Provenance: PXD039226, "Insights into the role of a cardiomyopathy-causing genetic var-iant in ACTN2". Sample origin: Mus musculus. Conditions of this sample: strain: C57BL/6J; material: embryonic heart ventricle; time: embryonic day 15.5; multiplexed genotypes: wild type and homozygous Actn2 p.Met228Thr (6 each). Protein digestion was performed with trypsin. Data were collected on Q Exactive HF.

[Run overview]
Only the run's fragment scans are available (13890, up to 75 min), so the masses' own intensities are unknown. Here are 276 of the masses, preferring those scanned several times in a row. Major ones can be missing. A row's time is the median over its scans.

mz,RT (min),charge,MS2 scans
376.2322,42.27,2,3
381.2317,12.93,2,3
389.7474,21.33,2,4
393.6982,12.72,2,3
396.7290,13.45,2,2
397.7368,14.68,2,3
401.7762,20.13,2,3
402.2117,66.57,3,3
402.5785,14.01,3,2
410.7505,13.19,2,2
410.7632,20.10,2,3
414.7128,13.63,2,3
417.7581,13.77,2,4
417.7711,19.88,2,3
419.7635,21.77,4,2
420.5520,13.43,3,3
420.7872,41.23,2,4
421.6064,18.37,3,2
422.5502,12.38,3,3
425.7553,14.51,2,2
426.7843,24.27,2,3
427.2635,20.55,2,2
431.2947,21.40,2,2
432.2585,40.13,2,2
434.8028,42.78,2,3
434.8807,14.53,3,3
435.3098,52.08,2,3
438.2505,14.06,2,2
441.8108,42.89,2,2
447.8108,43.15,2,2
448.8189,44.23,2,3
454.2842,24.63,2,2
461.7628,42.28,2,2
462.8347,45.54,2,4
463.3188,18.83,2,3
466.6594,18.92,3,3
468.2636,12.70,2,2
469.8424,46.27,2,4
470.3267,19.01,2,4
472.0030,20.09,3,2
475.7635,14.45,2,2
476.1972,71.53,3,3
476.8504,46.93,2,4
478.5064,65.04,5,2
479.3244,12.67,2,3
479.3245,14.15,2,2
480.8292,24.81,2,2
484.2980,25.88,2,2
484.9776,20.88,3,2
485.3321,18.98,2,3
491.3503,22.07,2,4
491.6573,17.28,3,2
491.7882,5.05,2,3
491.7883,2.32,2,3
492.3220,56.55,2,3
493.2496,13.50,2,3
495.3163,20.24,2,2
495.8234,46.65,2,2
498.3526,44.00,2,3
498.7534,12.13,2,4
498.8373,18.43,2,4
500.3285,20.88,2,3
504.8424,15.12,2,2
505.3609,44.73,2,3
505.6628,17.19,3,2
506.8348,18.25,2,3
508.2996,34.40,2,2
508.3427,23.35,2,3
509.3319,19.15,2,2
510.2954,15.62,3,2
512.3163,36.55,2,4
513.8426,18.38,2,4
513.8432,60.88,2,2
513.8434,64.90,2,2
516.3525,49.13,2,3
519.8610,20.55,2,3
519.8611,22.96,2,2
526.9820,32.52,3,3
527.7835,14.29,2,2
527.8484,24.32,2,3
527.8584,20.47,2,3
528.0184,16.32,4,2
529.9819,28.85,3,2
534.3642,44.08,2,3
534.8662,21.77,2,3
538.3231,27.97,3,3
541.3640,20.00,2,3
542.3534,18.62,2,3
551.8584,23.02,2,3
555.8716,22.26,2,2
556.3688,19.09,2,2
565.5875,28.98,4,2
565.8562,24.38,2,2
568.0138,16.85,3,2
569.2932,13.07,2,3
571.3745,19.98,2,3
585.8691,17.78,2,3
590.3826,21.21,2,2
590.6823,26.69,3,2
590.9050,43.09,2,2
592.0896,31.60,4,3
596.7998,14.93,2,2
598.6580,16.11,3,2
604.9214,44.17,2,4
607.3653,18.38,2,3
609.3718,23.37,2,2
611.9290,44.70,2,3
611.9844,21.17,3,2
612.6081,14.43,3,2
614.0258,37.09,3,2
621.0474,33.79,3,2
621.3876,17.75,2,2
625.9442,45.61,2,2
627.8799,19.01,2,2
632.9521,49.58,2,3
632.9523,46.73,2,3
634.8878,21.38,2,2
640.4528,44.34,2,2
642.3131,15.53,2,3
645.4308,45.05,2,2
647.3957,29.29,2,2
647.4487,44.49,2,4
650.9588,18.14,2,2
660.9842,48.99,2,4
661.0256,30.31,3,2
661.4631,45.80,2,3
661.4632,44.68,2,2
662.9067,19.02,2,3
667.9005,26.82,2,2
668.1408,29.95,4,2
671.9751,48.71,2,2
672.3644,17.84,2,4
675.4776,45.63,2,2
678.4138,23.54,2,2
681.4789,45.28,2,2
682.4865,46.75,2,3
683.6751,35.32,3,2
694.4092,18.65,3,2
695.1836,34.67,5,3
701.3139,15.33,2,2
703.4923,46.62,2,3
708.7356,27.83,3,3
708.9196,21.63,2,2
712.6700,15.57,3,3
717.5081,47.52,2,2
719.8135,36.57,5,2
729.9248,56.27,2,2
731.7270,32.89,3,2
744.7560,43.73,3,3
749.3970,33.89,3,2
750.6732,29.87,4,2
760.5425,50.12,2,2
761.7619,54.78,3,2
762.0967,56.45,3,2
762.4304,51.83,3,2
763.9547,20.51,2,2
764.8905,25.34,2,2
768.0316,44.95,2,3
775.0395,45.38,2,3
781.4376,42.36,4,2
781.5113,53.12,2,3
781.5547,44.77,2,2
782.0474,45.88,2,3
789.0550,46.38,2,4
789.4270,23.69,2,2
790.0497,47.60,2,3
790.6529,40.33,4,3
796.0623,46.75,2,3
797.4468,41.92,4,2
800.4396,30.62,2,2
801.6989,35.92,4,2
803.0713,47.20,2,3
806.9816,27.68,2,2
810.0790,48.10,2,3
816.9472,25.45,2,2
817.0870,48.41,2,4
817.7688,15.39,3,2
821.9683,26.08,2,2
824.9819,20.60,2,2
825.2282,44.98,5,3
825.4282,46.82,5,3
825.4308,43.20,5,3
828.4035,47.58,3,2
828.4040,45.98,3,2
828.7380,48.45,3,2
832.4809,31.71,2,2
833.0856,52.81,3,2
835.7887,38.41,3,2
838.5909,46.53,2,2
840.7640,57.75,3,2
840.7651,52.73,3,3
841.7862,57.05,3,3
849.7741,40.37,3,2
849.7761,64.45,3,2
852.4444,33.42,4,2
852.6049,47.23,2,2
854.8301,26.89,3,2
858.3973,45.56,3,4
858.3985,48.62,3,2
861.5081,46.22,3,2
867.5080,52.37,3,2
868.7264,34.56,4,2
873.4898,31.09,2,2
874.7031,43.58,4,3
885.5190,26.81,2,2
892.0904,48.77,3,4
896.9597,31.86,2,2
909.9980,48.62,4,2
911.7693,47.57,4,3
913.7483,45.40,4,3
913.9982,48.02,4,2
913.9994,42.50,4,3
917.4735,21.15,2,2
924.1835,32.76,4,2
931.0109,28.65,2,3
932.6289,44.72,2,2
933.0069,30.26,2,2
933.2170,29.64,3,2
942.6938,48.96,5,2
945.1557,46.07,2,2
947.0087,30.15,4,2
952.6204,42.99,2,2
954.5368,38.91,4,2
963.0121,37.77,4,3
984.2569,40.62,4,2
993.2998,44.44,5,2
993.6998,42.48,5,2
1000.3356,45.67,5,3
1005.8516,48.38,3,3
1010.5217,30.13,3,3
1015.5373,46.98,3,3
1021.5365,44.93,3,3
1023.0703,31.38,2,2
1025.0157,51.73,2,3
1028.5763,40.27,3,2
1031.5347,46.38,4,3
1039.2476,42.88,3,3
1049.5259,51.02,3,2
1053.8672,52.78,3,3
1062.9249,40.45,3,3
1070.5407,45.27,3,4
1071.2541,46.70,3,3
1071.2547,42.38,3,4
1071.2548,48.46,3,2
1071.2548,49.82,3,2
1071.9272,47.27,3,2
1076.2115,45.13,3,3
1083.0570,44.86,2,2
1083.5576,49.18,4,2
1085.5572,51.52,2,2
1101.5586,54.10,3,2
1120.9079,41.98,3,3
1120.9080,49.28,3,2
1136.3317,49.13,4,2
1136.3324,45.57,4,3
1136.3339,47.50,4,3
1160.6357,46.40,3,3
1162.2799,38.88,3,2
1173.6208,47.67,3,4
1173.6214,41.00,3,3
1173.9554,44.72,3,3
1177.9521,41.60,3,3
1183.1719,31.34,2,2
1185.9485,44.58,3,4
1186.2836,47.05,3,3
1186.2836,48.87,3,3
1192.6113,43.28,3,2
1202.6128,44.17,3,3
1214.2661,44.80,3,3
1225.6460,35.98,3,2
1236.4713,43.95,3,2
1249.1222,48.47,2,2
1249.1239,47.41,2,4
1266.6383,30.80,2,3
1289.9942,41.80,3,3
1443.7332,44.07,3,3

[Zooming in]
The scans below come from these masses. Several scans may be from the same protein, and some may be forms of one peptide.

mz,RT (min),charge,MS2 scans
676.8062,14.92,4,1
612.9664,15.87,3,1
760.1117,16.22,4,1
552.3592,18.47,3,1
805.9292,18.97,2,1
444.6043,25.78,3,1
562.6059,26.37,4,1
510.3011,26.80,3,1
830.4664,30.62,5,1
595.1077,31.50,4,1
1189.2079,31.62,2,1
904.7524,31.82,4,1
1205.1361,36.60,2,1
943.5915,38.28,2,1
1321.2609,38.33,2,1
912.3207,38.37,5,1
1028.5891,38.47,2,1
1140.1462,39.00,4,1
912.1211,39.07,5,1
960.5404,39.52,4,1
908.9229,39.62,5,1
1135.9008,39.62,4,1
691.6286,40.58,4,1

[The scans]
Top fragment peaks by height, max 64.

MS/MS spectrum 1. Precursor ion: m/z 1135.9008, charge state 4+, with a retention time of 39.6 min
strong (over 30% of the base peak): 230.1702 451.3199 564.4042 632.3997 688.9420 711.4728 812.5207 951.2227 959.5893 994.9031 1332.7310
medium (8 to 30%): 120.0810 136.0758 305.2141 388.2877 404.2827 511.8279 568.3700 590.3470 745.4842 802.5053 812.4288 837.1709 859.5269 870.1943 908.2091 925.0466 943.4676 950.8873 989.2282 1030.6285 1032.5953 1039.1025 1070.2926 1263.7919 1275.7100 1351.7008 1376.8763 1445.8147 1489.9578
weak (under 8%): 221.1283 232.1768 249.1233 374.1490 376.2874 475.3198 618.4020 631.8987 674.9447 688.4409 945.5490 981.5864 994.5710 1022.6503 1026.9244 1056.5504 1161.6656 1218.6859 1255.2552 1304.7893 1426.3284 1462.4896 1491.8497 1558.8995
Marked peaks:
Imm-F 120.08
internal FT-CO 221.13
internal FT 249.12
cleaved tag 305.21
a1+ 376.29
b1+ 404.28
y1+ 451.32
b2+ 475.32
b4++ 511.83
y2+ 564.40
b5++ 568.37
b3+ 590.35
b6++ 632.40
b7++ 688.94
y3+ 711.47
b8++ 745.48
b9++ 802.51
y4+ 812.52
b14+++ 837.17
b10++ 859.53
b15+++ 870.19
b16+++ 908.21
b11++ 925.05
b17+++ 951.22
y5+ 959.59
b12++ 981.59
b18+++ 994.90
b4+ 1022.65
y6+ 1030.63
b19+++ 1032.60
b13++ 1039.10
b20+++ 1070.29
y7+ 1161.67
y8+ 1218.69
b14++ 1255.26
b6+ 1263.79
y9+ 1275.71
b15++ 1304.79
y10+ 1332.73
b7+ 1376.88
b17++ 1426.33
y11+ 1445.81
b8+ 1489.96
b18++ 1491.85
y12+ 1558.90
Sequence: (tmtpro)-VADK(tmtpro)IQLINNMLDK(tmtpro)VNEMIIGGGMAFTFLK(tmtpro) - 99%

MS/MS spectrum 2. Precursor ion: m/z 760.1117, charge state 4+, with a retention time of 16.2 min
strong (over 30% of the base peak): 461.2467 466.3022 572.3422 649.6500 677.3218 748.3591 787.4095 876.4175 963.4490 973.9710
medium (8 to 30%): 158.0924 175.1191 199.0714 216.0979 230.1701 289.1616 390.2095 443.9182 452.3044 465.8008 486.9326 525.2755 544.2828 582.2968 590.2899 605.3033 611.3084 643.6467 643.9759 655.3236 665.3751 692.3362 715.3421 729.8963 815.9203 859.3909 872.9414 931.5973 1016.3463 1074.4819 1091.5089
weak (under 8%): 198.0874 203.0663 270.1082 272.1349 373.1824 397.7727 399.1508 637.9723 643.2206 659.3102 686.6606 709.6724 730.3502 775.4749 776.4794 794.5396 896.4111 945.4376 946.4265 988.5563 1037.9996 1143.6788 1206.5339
Marked peaks:
y1-NH3+ 158.09
y1+ 175.12
internal QS-H2O 198.09
internal SD 203.07
internal QS 216.10
internal PDG 270.11
y3-NH3+ 272.13
y3+ 289.16
y4-NH3+ 373.18
y4+ 390.21
b2++ 397.77
internal PDGE 399.15
b7+++ 443.92
y5+ 461.25
b3++ 466.30
b8+++ 486.93
b9+++ 525.28
b10+++ 544.28
b5++ 572.34
b11+++ 582.30
y6+ 590.29
b12+++ 611.31
internal PDGEED 643.22
b13+++ 649.65
y7-H2O+ 659.31
b7++ 665.38
y7+ 677.32
b14+++ 692.34
b8++ 729.90
y8-H2O+ 730.35
y8+ 748.36
b9++ 787.41
b2+ 794.54
b10++ 815.92
y9-NH3+ 859.39
b11++ 872.94
y9+ 876.42
b3+ 931.60
y10-H2O+ 945.44
y10-NH3+ 946.43
y10+ 963.45
b13++ 973.97
b14++ 1038.00
y11-NH3+ 1074.48
y11+ 1091.51
b5+ 1143.68
y12+ 1206.53
Sequence: (tmtpro)-GK(tmtpro)HPDGEEDGNSDQSQASEATGGR - 99%

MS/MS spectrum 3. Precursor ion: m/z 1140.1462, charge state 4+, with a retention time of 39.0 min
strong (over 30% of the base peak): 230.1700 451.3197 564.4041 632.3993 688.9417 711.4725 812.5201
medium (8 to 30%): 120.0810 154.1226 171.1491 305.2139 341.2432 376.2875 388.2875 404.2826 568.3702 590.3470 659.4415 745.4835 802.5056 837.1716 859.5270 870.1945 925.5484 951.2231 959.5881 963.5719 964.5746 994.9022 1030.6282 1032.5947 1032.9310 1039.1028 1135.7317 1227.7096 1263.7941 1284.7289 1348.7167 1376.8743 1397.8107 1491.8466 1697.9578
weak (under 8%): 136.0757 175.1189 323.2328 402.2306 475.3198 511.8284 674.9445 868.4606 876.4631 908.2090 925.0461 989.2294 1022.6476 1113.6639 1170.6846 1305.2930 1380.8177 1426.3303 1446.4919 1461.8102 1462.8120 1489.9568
Marked peaks:
Imm-F 120.08
cleaved tag 305.21
a1+ 376.29
b1+ 404.28
y1+ 451.32
b2+ 475.32
b4++ 511.83
y2+ 564.40
b5++ 568.37
b3+ 590.35
b6++ 632.40
b7++ 688.94
y3+ 711.47
b8++ 745.48
b9++ 802.51
y4+ 812.52
b14+++ 837.17
b10++ 859.53
b15+++ 870.19
b16+++ 908.21
b11++ 925.05
b11++ isotope 925.55
b17+++ 951.22
y5+ 959.59
b18+++ 994.90
b4+ 1022.65
y6+ 1030.63
b19+++ 1032.59
b19+++ isotope 1032.93
b13++ 1039.10
y7-CH4SO+ 1113.66
b5+ 1135.73
y8-CH4SO+ 1170.68
y9-CH4SO+ 1227.71
b6+ 1263.79
y10-CH4SO+ 1284.73
y10+ 1348.72
b7+ 1376.87
y11-CH4SO+ 1397.81
b17++ 1426.33
y11+ 1461.81
y11+ isotope 1462.81
b8+ 1489.96
b18++ 1491.85
Sequence: (tmtpro)-VADK(tmtpro)IQLINNMLDK(tmtpro)VNEMIIGGGM(ox)AFTFLK(tmtpro) isolated at M+1 - 95%

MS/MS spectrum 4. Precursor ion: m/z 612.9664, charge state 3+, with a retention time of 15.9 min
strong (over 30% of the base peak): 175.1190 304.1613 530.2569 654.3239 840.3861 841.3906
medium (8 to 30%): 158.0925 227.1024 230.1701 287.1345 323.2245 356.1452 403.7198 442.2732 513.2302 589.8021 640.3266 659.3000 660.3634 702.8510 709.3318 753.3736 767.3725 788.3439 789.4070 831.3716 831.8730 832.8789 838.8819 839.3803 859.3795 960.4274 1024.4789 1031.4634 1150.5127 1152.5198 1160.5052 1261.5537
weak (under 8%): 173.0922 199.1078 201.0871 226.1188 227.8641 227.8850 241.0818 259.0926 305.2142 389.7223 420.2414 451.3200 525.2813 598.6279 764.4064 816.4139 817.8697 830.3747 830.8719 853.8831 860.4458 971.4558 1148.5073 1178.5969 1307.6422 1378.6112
Marked peaks:
y1-NH3+ 158.09
internal AT 173.09
y1+ 175.12
internal EP-CO 199.11
internal EA 201.09
internal EP 227.10
internal EE-H2O 241.08
internal EE 259.09
y2-NH3+ 287.13
y2+ 304.16
cleaved tag 305.21
internal EEP 356.15
b4++ 403.72
b1+ 420.24
y4-NH3+ 513.23
b7++ 525.28
y4+ 530.26
b8++ 589.80
b9++ 654.32
y5+ 659.30
b3-NH3+ 660.36
b10++ 702.85
y12++ 709.33
b11++ 767.37
y6+ 788.34
b4-NH3+ 789.41
y7+ 859.38
b5-NH3+ 860.45
y8+ 960.43
y9+ 1031.46
y10+ 1160.51
b8+ 1178.60
y11+ 1261.55
b9+ 1307.64
Sequence: (tmtpro)-DRTEATAEEPEER - 99%

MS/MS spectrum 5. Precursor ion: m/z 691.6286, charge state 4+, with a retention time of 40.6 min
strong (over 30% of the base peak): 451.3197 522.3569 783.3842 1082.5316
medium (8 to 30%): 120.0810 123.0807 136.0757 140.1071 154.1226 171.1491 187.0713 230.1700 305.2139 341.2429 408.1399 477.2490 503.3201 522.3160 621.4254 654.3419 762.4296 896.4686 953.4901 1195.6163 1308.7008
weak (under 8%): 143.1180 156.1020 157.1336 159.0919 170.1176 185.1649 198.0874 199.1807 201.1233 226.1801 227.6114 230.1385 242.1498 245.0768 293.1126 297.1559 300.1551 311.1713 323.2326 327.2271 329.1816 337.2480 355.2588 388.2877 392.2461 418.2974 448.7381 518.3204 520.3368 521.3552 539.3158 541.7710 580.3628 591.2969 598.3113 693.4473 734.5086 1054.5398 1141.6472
Marked peaks:
Imm-F 120.08
Imm-Y 136.08
internal GE 187.07
internal IQ 242.15
internal DE 245.08
internal YE 293.11
internal ELG 300.16
cleaved tag 305.21
internal IQS-H2O 311.17
internal IQS 329.18
b1+ 392.25
internal YED 408.14
y1+ 451.32
y2+ 522.36
b2+ 539.32
y3+ 621.43
b3+ 654.34
y4+ 734.51
b4+ 783.38
b5+ 896.47
b6+ 953.49
a7+ 1054.54
b7+ 1082.53
y7+ 1141.65
b8+ 1195.62
b9+ 1308.70
Sequence: (tmtpro)-SFDELGEIIQSVYEDLVAK(tmtpro) - 99%

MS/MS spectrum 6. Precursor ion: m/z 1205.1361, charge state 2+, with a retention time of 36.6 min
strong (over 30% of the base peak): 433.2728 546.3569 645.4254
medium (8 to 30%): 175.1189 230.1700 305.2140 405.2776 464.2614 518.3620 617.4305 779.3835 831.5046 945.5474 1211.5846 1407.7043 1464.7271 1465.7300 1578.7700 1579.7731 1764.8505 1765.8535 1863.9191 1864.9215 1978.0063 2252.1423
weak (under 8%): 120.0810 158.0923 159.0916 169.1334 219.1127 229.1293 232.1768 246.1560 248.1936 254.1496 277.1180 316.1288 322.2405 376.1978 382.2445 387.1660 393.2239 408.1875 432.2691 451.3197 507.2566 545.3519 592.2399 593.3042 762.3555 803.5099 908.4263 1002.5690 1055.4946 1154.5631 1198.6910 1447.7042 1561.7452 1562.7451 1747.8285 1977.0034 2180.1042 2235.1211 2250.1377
Marked peaks:
Imm-F 120.08
y1-NH3+ 158.09
Imm-W 159.09
y1+ 175.12
internal AF 219.11
y2-NH3+ 229.13
y2+ 246.16
internal GPV 254.15
internal FE 277.12
cleaved tag 305.21
internal EW 316.13
y3-NH3+ 376.20
internal WEA 387.17
y3+ 393.22
a1+ 405.28
b1+ 433.27
y4+ 464.26
a2+ 518.36
b2+ 546.36
internal FEWE 592.24
y5+ 593.30
a3+ 617.43
b3+ 645.43
y6-NH3+ 762.36
y6+ 779.38
a4+ 803.51
b4+ 831.50
y7+ 908.43
b5+ 945.55
b6+ 1002.57
y8+ 1055.49
y9+ 1154.56
b8+ 1198.69
y10+ 1211.58
y12+ 1407.70
y13-NH3+ 1447.70
y13+ 1464.73
y13+ isotope 1465.73
y14-NH3+ 1561.75
y14-NH3+ isotope 1562.75
y14+ 1578.77
y14+ isotope 1579.77
y15-NH3+ 1747.83
y15+ 1764.85
y15+ isotope 1765.85
y16+ 1863.92
y16+ isotope 1864.92
y17+ 1977.00
y17+ isotope 1978.01
Sequence: (tmtpro)-QIVWNGPVGVFEWEAFAR - 99%

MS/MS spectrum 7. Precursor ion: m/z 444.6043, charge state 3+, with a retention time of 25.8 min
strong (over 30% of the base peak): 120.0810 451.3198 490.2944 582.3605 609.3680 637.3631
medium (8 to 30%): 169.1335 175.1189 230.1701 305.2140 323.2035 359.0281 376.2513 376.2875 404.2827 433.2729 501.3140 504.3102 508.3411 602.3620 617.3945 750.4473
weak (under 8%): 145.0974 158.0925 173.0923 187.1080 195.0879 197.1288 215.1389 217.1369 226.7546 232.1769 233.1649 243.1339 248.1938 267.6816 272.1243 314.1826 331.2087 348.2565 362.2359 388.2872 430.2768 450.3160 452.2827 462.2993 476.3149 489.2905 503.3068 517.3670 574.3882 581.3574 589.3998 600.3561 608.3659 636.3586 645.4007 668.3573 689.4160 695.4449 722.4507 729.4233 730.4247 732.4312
Marked peaks:
Imm-F 120.08
cleaved tag 305.21
a1+ 348.26
b1+ 376.25
b2+ 433.27
y1+ 451.32
a3+ 462.30
b3+ 490.29
y2+ 582.36
a4+ 609.37
b4+ 637.36
y3+ 695.44
a5+ 722.45
b5-H2O+ 732.43
b5+ 750.45
Sequence: (tmtpro)-AGGFLMK(tmtpro) - 99%

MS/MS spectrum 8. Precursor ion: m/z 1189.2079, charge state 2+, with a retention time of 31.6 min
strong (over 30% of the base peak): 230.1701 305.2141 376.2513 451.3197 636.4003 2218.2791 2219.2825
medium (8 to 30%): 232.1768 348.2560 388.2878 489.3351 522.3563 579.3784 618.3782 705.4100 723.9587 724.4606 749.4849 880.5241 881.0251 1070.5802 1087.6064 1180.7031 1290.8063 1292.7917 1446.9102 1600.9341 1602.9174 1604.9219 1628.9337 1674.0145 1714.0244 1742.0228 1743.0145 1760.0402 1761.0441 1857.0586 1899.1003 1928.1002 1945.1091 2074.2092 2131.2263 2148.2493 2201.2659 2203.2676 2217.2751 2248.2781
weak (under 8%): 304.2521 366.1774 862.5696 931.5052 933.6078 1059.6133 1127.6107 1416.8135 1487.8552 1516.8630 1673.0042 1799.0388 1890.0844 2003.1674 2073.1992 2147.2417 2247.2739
Marked peaks:
cleaved tag 305.21
a1+ 348.26
b1+ 376.25
y1+ 451.32
b2+ 489.34
y2+ 522.36
y3+ 579.38
b3+ 618.38
y4+ 636.40
b4+ 705.41
y11++ 723.96
y11++ isotope 724.46
y5+ 749.48
y6+ 862.57
y14++ 880.52
y14++ isotope 881.03
b6+ 931.51
y7+ 933.61
a7+ 1059.61
b7-NH3+ 1070.58
b7+ 1087.61
precursor-NH3++ 1180.70
y10+ 1290.81
y11+ 1446.91
a12+ 1600.93
b12+ 1628.93
y13+ 1673.00
y13+ isotope 1674.01
a13+ 1714.02
b13+ 1742.02
y14-NH3+ 1743.01
y14+ 1760.04
y14+ isotope 1761.04
b14+ 1799.04
Sequence: (tmtpro)-ALESPERPFLAILGGAK(tmtpro) - 99%

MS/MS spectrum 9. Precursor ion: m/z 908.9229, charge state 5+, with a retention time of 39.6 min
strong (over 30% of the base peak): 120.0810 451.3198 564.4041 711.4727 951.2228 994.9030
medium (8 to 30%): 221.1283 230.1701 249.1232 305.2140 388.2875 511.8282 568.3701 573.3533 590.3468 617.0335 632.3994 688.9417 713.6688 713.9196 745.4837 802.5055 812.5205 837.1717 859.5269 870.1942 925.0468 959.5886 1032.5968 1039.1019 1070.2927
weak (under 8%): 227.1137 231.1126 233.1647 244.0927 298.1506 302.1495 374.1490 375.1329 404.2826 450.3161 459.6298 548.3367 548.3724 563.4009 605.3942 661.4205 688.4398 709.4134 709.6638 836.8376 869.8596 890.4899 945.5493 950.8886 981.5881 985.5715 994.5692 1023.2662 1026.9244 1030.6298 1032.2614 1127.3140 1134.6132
The same neutral mass as scan 1, at another charge and at about the same time. Recurring here: that scan's b19+++, b20+++, y1+, y2+, y3+, y4+, y5+ and y6+.
Marked peaks:
Imm-F 120.08
internal FT-CO 221.13
internal FT-H2O 231.11
internal NE 244.09
internal FT 249.12
cleaved tag 305.21
internal NEM 375.13
b1+ 404.28
y1+ 451.32
b4++ 511.83
internal DK(tmtpro) 548.34
y2+ 564.40
b5++ 568.37
b3+ 590.35
b6++ 632.40
internal DK(tmtpro)I 661.42
b7++ 688.94
y3+ 711.47
b8++ 745.48
b9++ 802.51
y4+ 812.52
b14+++ 837.17
b10++ 859.53
b15+++ 870.19
b11++ 925.05
b17+++ 951.22
y5+ 959.59
b12++ 981.59
b18+++ 994.90
y6+ 1030.63
b19+++ 1032.60
b13++ 1039.10
b20+++ 1070.29
b23+++ 1127.31
Sequence: (tmtpro)-VADK(tmtpro)IQLINNMLDK(tmtpro)VNEMIIGGGMAFTFLK(tmtpro) - 99%

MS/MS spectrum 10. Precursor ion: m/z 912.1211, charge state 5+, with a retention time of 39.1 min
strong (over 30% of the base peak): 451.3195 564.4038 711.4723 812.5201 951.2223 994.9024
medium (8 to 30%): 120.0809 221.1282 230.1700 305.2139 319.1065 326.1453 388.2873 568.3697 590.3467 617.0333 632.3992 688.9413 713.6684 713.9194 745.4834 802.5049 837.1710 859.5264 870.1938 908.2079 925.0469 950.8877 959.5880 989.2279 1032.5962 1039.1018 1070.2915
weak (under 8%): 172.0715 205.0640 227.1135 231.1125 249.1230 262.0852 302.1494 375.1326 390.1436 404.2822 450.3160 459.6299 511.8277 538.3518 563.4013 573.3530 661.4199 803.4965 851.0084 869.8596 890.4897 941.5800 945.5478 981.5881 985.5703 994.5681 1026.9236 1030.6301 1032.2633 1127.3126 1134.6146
Relative to scan 9, this peptide measures about 15.99 Da heavier. Shared peaks include scan 9's b15+++, b17+++, y1+, y2+, y3+, y4+, y5+ and y6+.
Marked peaks:
Imm-F 120.08
internal GGG 172.07
internal FT-CO 221.13
internal FT-H2O 231.11
internal FT 249.12
cleaved tag 305.21
b1+ 404.28
y1+ 451.32
b4++ 511.83
y2+ 564.40
b5++ 568.37
b3+ 590.35
b6++ 632.40
internal DK(tmtpro)I 661.42
b7++ 688.94
y3+ 711.47
b8++ 745.48
b9++ 802.50
y4+ 812.52
b14+++ 837.17
b10-NH3++ 851.01
b10++ 859.53
b15+++ 870.19
b16+++ 908.21
b11++ 925.05
y5-H2O+ 941.58
b17+++ 951.22
y5+ 959.59
b12++ 981.59
y6+ 1030.63
b13++ 1039.10
Sequence: (tmtpro)-VADK(tmtpro)IQLINNMLDK(tmtpro)VNEM(ox)IIGGGMAFTFLK(tmtpro) - 55%; else (tmtpro)-VADK(tmtpro)IQLINNMLDK(tmtpro)VNEMIIGGGM(ox)AFTFLK(tmtpro) - 40%

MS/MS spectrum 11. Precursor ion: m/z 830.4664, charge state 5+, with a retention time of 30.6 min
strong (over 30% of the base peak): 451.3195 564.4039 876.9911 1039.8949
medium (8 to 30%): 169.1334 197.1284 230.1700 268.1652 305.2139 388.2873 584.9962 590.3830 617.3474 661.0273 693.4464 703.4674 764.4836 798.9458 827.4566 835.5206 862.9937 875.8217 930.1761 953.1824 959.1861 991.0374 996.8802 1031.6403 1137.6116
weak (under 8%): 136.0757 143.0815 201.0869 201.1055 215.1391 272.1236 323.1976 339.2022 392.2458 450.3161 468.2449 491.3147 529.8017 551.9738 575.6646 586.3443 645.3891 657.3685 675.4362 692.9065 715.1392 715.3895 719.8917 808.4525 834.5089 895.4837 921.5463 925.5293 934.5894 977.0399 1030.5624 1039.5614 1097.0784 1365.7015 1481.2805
Marked peaks:
Imm-Y 136.08
internal AA 143.08
internal VP-CO 169.13
internal VP 197.13
internal AE 201.09
internal PVA 268.17
internal DGV 272.12
cleaved tag 305.21
internal PVAA 339.20
b1+ 392.25
y1+ 451.32
internal PVAAE 468.24
b2+ 491.31
b7++ 529.80
b13+++ 551.97
y2+ 564.40
b14+++ 585.00
b8++ 586.34
b3+ 590.38
b15+++ 617.35
internal PDK(tmtpro) 645.39
b16+++ 661.03
y3-H2O+ 675.44
b10++ 692.91
y3+ 693.45
b4+ 703.47
y4+ 764.48
b12++ 798.95
internal PDK(tmtpro)Y 808.45
b13++ 827.46
b5+ 834.51
y5+ 835.52
b19+++ 875.82
b14++ 876.99
internal PDK(tmtpro)YS 895.48
b6+ 921.55
b20+++ 930.18
y6+ 934.59
b21+++ 959.19
b16++ 991.04
b22+++ 996.88
b17-H2O++ 1030.56
y7+ 1031.64
b17++ 1039.56
b23+++ 1039.89
b18++ 1097.08
Sequence: (tmtpro)-SVVLMSHLGRPDGVPMPDK(tmtpro)YSLEPVAAELK(tmtpro) - 99%

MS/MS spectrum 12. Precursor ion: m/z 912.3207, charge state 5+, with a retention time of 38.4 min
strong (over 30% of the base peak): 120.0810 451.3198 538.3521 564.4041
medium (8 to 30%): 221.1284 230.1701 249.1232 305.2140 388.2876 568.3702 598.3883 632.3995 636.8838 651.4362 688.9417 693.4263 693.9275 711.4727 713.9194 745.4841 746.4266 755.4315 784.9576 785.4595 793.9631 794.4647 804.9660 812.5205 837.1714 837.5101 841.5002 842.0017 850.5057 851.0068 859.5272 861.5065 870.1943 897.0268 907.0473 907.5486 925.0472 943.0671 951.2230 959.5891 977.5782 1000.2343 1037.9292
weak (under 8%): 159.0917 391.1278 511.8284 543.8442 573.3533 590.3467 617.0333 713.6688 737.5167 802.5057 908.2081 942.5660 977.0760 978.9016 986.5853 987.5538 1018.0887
Marked peaks:
Imm-F 120.08
internal FT-CO 221.13
internal FT 249.12
cleaved tag 305.21
internal NEM(ox) 391.13
y1+ 451.32
b4++ 511.83
y2+ 564.40
b5++ 568.37
b3+ 590.35
b6++ 632.40
b7++ 688.94
y3+ 711.47
b8++ 745.48
b9++ 802.51
y4+ 812.52
b14+++ 837.17
b14+++ isotope 837.51
b10-NH3++ 851.01
b10++ 859.53
b15+++ 870.19
b16+++ 908.21
b11++ 925.05
y5-NH3+ 942.57
b17+++ 951.22
y5+ 959.59
b18+++ 1000.23
b19+++ 1037.93
Sequence: (tmtpro)-VADK(tmtpro)IQLINNMLDK(tmtpro)VNEM(ox)IIGGGMAFTFLK(tmtpro) isolated at M+1 - 45%; else (tmtpro)-VADK(tmtpro)IQLINNMLDK(tmtpro)VNEMIIGGGM(ox)AFTFLK(tmtpro) isolated at M+1 - 45%

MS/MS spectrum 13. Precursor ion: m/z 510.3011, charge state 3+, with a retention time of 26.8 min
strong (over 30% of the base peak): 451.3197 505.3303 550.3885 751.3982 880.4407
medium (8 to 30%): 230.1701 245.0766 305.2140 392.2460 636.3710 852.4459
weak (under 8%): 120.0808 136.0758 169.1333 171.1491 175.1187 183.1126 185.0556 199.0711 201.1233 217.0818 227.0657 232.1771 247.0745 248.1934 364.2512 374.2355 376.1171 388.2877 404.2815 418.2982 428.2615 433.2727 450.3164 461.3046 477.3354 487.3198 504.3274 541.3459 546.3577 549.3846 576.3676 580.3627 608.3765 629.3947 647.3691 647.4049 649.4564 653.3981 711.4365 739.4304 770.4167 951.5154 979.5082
Marked peaks:
internal DE-CO 217.08
internal DE-H2O 227.07
internal DE 245.08
internal MD 247.07
cleaved tag 305.21
a1+ 364.25
internal MDE 376.12
b1+ 392.25
y1+ 451.32
a2+ 477.34
b2-H2O+ 487.32
b2+ 505.33
y2+ 550.39
a3+ 608.38
b3+ 636.37
y3+ 649.46
b4+ 751.40
a5+ 852.45
b5+ 880.44
a6+ 951.52
b6+ 979.51
Sequence: (tmtpro)-SLMDEVVK(tmtpro) - 99%

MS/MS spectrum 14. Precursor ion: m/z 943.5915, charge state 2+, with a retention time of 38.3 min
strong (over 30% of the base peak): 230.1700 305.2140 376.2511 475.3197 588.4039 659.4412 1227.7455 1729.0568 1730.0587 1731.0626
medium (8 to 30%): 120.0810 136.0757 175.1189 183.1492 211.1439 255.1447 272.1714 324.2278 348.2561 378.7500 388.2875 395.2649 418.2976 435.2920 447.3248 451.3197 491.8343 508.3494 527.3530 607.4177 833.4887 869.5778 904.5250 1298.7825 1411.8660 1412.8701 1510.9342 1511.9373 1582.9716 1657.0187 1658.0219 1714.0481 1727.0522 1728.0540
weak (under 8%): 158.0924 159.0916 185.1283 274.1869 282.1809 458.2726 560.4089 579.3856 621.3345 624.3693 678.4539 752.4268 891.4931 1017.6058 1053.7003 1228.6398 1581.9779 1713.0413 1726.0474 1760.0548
Marked peaks:
Imm-Y 136.08
y1-NH3+ 158.09
y1+ 175.12
internal PL-CO 183.15
internal LA 185.13
internal PL 211.14
y2-NH3+ 255.14
y2+ 272.17
internal LAP 282.18
cleaved tag 305.21
internal PLI 324.23
a1+ 348.26
b1+ 376.25
internal LAPL 395.26
a2+ 447.32
y4+ 458.27
b2+ 475.32
internal PLIAL 508.35
a3+ 560.41
b3+ 588.40
internal PLIALV 607.42
y5+ 621.33
b4+ 659.44
y7+ 833.49
b6+ 869.58
y8+ 904.53
y9+ 1017.61
b8+ 1053.70
y11+ 1227.75
y12+ 1298.78
y13+ 1411.87
y13+ isotope 1412.87
y14+ 1510.93
y14+ isotope 1511.94
Sequence: (tmtpro)-AVLAPLIALVYSVPR - 99%

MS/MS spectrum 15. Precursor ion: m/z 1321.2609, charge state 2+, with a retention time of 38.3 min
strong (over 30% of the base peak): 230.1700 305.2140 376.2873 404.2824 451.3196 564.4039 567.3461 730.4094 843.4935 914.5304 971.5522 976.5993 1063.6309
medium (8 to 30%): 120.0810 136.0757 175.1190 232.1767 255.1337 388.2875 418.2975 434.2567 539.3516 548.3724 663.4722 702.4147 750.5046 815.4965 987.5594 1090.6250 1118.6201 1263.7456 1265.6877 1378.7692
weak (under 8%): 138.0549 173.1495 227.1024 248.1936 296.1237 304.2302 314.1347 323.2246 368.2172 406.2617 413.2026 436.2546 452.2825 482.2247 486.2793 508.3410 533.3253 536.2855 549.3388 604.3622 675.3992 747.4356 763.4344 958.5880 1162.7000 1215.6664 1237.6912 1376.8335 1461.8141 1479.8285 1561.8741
Marked peaks:
Imm-F 120.08
Imm-Y 136.08
internal PE 227.10
internal SPE-H2O 296.12
cleaved tag 305.21
internal SPE 314.13
a1+ 376.29
b1+ 404.28
internal VSPE 413.20
y1+ 451.32
a2+ 539.35
b2-H2O+ 549.34
y2+ 564.40
b2+ 567.35
y3+ 663.47
a3+ 702.41
b3+ 730.41
y4+ 750.50
a4+ 815.50
b4+ 843.49
b5+ 914.53
y6-H2O+ 958.59
b6+ 971.55
y6+ 976.60
y7+ 1063.63
a7+ 1090.63
b7+ 1118.62
y8+ 1162.70
a8+ 1237.69
y9+ 1263.75
b8+ 1265.69
y10+ 1376.83
b9+ 1378.77
b10-H2O+ 1461.81
b10+ 1479.83
Sequence: (tmtpro)-VYYIAGFFLTVSPESVLK(tmtpro) - 99%

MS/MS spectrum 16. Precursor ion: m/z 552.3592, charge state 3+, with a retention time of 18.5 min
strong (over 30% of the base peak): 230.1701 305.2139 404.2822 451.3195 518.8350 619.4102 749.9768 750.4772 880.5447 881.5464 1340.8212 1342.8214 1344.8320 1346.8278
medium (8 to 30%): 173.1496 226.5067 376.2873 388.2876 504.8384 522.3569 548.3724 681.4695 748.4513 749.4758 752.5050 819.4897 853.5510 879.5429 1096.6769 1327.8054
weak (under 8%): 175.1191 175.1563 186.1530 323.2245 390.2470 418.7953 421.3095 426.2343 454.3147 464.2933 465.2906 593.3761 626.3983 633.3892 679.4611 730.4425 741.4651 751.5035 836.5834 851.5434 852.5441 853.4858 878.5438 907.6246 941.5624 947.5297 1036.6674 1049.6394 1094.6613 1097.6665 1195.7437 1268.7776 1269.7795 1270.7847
Marked peaks:
cleaved tag 305.21
a1+ 376.29
b1+ 404.28
b2++ 418.80
y1+ 451.32
b3++ 454.31
b4++ 518.84
y2+ 522.36
y3+ 619.41
y6++ 626.40
internal K(tmtpro)AE 633.39
y4-H2O+ 730.44
y4+ 748.45
y5+ 819.49
b2+ 836.58
b3+ 907.62
b4+ 1036.67
Sequence: (tmtpro)-VK(tmtpro)AEPAK(tmtpro) - 99%

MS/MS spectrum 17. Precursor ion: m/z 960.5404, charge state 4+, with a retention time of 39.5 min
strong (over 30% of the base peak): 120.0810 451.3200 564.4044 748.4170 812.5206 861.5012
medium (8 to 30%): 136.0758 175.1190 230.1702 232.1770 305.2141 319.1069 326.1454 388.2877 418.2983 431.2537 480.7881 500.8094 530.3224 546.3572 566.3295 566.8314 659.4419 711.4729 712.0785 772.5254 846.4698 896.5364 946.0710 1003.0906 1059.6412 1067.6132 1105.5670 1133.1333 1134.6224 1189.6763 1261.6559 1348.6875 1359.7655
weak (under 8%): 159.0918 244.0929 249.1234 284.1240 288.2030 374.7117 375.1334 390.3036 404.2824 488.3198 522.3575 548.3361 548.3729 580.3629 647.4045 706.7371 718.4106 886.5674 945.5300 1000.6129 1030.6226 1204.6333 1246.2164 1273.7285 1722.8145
Compared with scan 1, the neutral mass is about 701.44 Da lighter. Shared peaks include that scan's y1+, y2+, y3+, y4+ and y6+.
Marked peaks:
Imm-F 120.08
internal NE 244.09
internal FT 249.12
cleaved tag 305.21
internal GGGM(ox) 319.11
internal NEM 375.13
a1+ 390.30
b1+ 418.30
y1+ 451.32
b2+ 546.36
internal DK(tmtpro) 548.34
y2+ 564.40
internal DK(tmtpro)V 647.40
b3+ 659.44
y3+ 711.47
b4+ 772.53
y4+ 812.52
b5+ 886.57
b10++ 896.54
b11++ 946.07
b6+ 1000.61
b12++ 1003.09
y6+ 1030.62
b13++ 1067.61
b14++ 1133.13
b15++ 1189.68
b16++ 1246.22
b9+ 1359.77
Sequence: (tmtpro)-IQLINNMLDK(tmtpro)VNEMIIGGGM(ox)AFTFLK(tmtpro) - 98%

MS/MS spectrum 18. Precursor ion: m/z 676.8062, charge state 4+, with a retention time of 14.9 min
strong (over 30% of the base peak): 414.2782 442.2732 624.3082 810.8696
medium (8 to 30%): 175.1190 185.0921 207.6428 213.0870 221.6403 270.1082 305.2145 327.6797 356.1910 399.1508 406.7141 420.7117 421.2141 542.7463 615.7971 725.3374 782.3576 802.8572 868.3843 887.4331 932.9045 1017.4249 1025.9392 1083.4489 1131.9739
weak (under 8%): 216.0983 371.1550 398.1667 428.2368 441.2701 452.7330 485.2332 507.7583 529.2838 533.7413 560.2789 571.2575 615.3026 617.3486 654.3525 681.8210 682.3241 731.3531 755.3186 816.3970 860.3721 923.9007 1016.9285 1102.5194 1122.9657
Marked peaks:
y1+ 175.12
internal PD-CO 185.09
internal PD 213.09
internal QS 216.10
b1++ 221.64
internal PDG 270.11
cleaved tag 305.21
b3++ 327.68
b4++ 356.19
internal PDGE 399.15
a1+ 414.28
b5++ 420.71
b5++ isotope 421.21
y4-NH3+ 428.24
b1+ 442.27
y9++ 452.73
b6++ 485.23
y10-H2O++ 507.76
y5-NH3+ 529.28
b7-H2O++ 533.74
b7++ 542.75
y11++ 560.28
b8++ 571.26
y12-H2O++ 615.30
y12-NH3++ 615.80
y6+ 617.35
y12++ 624.31
b3+ 654.35
y13++ 681.82
y13++ isotope 682.32
y14++ 725.34
y15++ 782.36
y16++ 810.87
y8-NH3+ 816.40
y17++ 868.38
y9-NH3+ 887.43
y18-H2O++ 923.90
y18++ 932.90
y20-H2O++ 1016.93
y20-NH3++ 1017.42
y20++ 1025.94
y21++ 1083.45
y11-NH3+ 1102.52
y22-H2O++ 1122.97
y22++ 1131.97
Sequence: (tmtpro)-HPDGEEDGNSDQSQASEATGGRR - 99%

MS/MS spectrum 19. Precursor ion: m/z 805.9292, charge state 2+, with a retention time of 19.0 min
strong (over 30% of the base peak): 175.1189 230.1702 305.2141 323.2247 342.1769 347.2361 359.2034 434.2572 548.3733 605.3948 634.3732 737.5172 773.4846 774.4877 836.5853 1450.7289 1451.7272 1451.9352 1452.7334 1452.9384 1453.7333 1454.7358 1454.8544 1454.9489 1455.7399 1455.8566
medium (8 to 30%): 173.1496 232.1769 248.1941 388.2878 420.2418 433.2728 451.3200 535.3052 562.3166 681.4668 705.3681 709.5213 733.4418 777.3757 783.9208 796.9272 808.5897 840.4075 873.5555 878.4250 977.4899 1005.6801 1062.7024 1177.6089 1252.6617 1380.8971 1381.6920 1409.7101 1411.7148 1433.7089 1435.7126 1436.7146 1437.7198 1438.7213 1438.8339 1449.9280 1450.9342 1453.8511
Marked peaks:
y1+ 175.12
cleaved tag 305.21
y3-NH3+ 342.18
y3+ 359.20
b1+ 434.26
b2+ 535.31
b3+ 634.37
b4+ 733.44
y7+ 777.38
precursor-H2O++ 796.93
y8+ 878.43
y9+ 977.49
y11+ 1177.61
b9+ 1252.66
Sequence: (tmtpro)-ETVVTSTTEPSR - 99%

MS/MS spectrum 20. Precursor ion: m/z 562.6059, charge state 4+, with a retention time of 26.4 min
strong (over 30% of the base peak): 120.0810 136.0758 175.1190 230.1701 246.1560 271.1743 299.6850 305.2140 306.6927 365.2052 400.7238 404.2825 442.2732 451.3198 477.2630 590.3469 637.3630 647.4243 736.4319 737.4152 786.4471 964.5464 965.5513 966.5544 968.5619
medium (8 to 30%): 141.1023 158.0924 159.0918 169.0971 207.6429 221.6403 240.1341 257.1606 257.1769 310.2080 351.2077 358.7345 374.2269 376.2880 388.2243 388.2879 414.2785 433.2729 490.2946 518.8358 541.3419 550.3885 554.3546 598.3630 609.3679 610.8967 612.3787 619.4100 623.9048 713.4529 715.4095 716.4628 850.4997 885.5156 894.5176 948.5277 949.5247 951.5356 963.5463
Marked peaks:
Imm-Y 136.08
b2++ 271.17
cleaved tag 305.21
b3++ 306.69
a1+ 376.29
b4++ 388.22
b1+ 404.28
y1+ 451.32
b2+ 541.34
b3+ 612.38
y5++ 623.90
Sequence: (tmtpro)-VHAYIISYLK(tmtpro)K(tmtpro) - 99%

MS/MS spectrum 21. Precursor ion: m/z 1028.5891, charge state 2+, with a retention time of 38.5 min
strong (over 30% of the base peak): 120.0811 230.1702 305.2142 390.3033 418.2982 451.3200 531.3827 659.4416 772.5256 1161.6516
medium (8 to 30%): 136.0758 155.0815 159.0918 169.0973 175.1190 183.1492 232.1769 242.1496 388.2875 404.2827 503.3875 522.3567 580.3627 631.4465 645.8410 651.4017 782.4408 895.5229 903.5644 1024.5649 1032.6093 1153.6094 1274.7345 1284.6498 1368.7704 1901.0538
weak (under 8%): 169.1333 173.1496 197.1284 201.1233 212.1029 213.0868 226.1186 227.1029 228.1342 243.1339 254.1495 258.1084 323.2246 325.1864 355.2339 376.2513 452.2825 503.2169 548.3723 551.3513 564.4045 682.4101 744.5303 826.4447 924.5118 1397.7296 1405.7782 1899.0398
Marked peaks:
internal IQ 242.15
internal EI 243.13
cleaved tag 305.21
internal IQL 355.23
a1+ 390.30
b1+ 418.30
y1+ 451.32
internal LMEE 503.22
a2+ 503.39
b2+ 531.38
y2+ 580.36
a3+ 631.45
y3+ 651.40
b3+ 659.44
a4+ 744.53
b4+ 772.53
y4+ 782.44
y5+ 895.52
b5+ 903.56
y6+ 1024.56
b6+ 1032.61
y7+ 1153.61
b7+ 1161.65
b8+ 1274.73
y8+ 1284.65
y9+ 1397.73
b9+ 1405.78
Sequence: (tmtpro)-LIQLMEEIMAEK(tmtpro) - 99%

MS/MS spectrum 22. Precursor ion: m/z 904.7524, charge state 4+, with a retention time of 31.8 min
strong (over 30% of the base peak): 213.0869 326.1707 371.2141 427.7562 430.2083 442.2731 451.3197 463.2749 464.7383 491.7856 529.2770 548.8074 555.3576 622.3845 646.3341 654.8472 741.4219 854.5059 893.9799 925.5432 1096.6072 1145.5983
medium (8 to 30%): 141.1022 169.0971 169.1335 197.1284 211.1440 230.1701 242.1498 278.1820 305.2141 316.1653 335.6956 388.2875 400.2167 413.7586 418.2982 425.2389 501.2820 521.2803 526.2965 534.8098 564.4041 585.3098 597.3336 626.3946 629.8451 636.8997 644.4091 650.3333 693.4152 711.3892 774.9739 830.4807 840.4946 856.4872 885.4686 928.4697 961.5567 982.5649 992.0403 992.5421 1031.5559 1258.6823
Marked peaks:
internal PA-CO 141.10
internal PA 169.10
internal PV-CO 169.13
internal PV 197.13
internal LP 211.14
internal PD 213.09
internal LAG 242.15
b2++ 278.18
cleaved tag 305.21
internal PAF 316.17
internal PDL 326.17
b4++ 371.21
internal PDLV 425.24
b5++ 427.76
internal PAFN 430.21
b1+ 442.27
y1+ 451.32
b6++ 463.27
b7++ 491.79
internal PAFNV 529.28
b8++ 548.81
b2+ 555.36
b9++ 597.33
y3+ 622.38
b3+ 626.39
y10++ 629.85
b10-NH3++ 646.33
b10++ 654.85
y4+ 693.42
b11++ 711.39
b4+ 741.42
y5+ 830.48
b5+ 854.51
y15-NH3++ 885.47
y15++ 893.98
b6+ 925.54
b7+ 982.56
y17++ 992.04
y17++ isotope 992.54
y8+ 1031.56
b8+ 1096.61
y9+ 1145.60
y10+ 1258.68
Sequence: (tmtpro)-HIADLAGNPDLVLPVPAFNVINGGSHAGNK(tmtpro) - 99%

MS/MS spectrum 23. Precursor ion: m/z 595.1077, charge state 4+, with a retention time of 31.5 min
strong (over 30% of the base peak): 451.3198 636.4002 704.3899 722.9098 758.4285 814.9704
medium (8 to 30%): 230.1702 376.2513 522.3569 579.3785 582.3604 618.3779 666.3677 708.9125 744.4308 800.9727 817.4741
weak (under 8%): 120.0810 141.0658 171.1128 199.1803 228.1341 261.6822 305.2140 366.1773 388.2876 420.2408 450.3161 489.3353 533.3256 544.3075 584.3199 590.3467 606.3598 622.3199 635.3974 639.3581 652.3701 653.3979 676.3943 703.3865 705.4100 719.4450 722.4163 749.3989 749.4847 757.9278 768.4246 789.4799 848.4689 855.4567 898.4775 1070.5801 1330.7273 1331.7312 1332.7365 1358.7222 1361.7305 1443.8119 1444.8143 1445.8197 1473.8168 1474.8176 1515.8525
The same neutral mass as scan 8, at another charge and at about the same time. The peaks in common include scan 8's b2+, b3+, b4+, y1+, y2+, y3+, y4+ and y5+.
Marked peaks:
Imm-F 120.08
internal LG 171.11
internal LGG 228.13
y2++ 261.68
cleaved tag 305.21
b1+ 376.25
y1+ 451.32
b2+ 489.34
y2+ 522.36
b7++ 544.31
y3+ 579.38
b8-NH3++ 584.32
b3+ 618.38
y4+ 636.40
b9++ 666.37
b4+ 705.41
b10++ 722.91
y5+ 749.48
b11++ 758.43
b12++ 814.97
b7-NH3+ 1070.58
b9+ 1331.73
b9+ isotope 1332.74
b10+ 1444.81
b10+ isotope 1445.82
b11+ 1515.85
Sequence: (tmtpro)-ALESPERPFLAILGGAK(tmtpro) - 99%

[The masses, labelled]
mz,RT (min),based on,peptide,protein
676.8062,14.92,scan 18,(tmtpro)-HPDGEEDGNSDQSQASEATGGRR,Maged2
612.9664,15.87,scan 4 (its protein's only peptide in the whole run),(tmtpro)-DRTEATAEEPEER,Ncor1 (rests on one peptide)
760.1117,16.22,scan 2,(tmtpro)-GK(tmtpro)HPDGEEDGNSDQSQASEATGGR,Maged2
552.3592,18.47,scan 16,(tmtpro)-VK(tmtpro)AEPAK(tmtpro),Pgk1
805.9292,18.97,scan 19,(tmtpro)-ETVVTSTTEPSR,Prkcsh
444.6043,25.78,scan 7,(tmtpro)-AGGFLMK(tmtpro),Pgk1
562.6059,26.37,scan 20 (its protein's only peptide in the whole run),(tmtpro)-VHAYIISYLK(tmtpro)K(tmtpro),Ehd2 (or a close relative) (rests on one peptide)
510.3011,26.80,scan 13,(tmtpro)-SLMDEVVK(tmtpro),Pgk1
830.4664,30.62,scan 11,(tmtpro)-SVVLMSHLGRPDGVPMPDK(tmtpro)YSLEPVAAELK(tmtpro),Pgk1
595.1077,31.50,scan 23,(tmtpro)-ALESPERPFLAILGGAK(tmtpro),Pgk1
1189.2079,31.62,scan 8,(tmtpro)-ALESPERPFLAILGGAK(tmtpro),Pgk1
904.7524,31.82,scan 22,(tmtpro)-HIADLAGNPDLVLPVPAFNVINGGSHAGNK(tmtpro),Eno3
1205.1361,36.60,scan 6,(tmtpro)-QIVWNGPVGVFEWEAFAR,Pgk1
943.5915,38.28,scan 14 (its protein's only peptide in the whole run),(tmtpro)-AVLAPLIALVYSVPR,Tmx2 (rests on one peptide)
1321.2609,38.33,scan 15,(tmtpro)-VYYIAGFFLTVSPESVLK(tmtpro),Adk
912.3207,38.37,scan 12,(tmtpro)-VADK(tmtpro)IQLINNMLDK(tmtpro)VNEM(ox)IIGGGMAFTFLK(tmtpro) isolated at M+1 (site uncertain),Pgk1
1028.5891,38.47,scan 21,(tmtpro)-LIQLMEEIMAEK(tmtpro),Ddx17
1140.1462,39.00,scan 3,(tmtpro)-VADK(tmtpro)IQLINNMLDK(tmtpro)VNEMIIGGGM(ox)AFTFLK(tmtpro) isolated at M+1,Pgk1
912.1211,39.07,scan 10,(tmtpro)-VADK(tmtpro)IQLINNMLDK(tmtpro)VNEM(ox)IIGGGMAFTFLK(tmtpro) (site uncertain),Pgk1
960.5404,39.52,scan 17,(tmtpro)-IQLINNMLDK(tmtpro)VNEMIIGGGM(ox)AFTFLK(tmtpro),Pgk1
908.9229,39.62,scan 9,(tmtpro)-VADK(tmtpro)IQLINNMLDK(tmtpro)VNEMIIGGGMAFTFLK(tmtpro),Pgk1
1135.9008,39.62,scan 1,(tmtpro)-VADK(tmtpro)IQLINNMLDK(tmtpro)VNEMIIGGGMAFTFLK(tmtpro),Pgk1
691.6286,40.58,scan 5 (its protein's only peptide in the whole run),(tmtpro)-SFDELGEIIQSVYEDLVAK(tmtpro),Acly (rests on one peptide)

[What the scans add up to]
- Scans 1, 3, 6, 7, 8, 9, 10, 11, 12, 13, 16, 17 and 23: 8 peptides of Phosphoglycerate kinase 1 (Pgk1, P09411). These scans cover residues 57-86, 140-146, 185-191, 200-246, 333-350 and 354-361 of its 417 residues.
- Scans 2 and 18: 2 peptides of Melanoma-associated antigen D1 (Maged2, Q9ER67). These scans cover residues 180-204 of its 616 residues.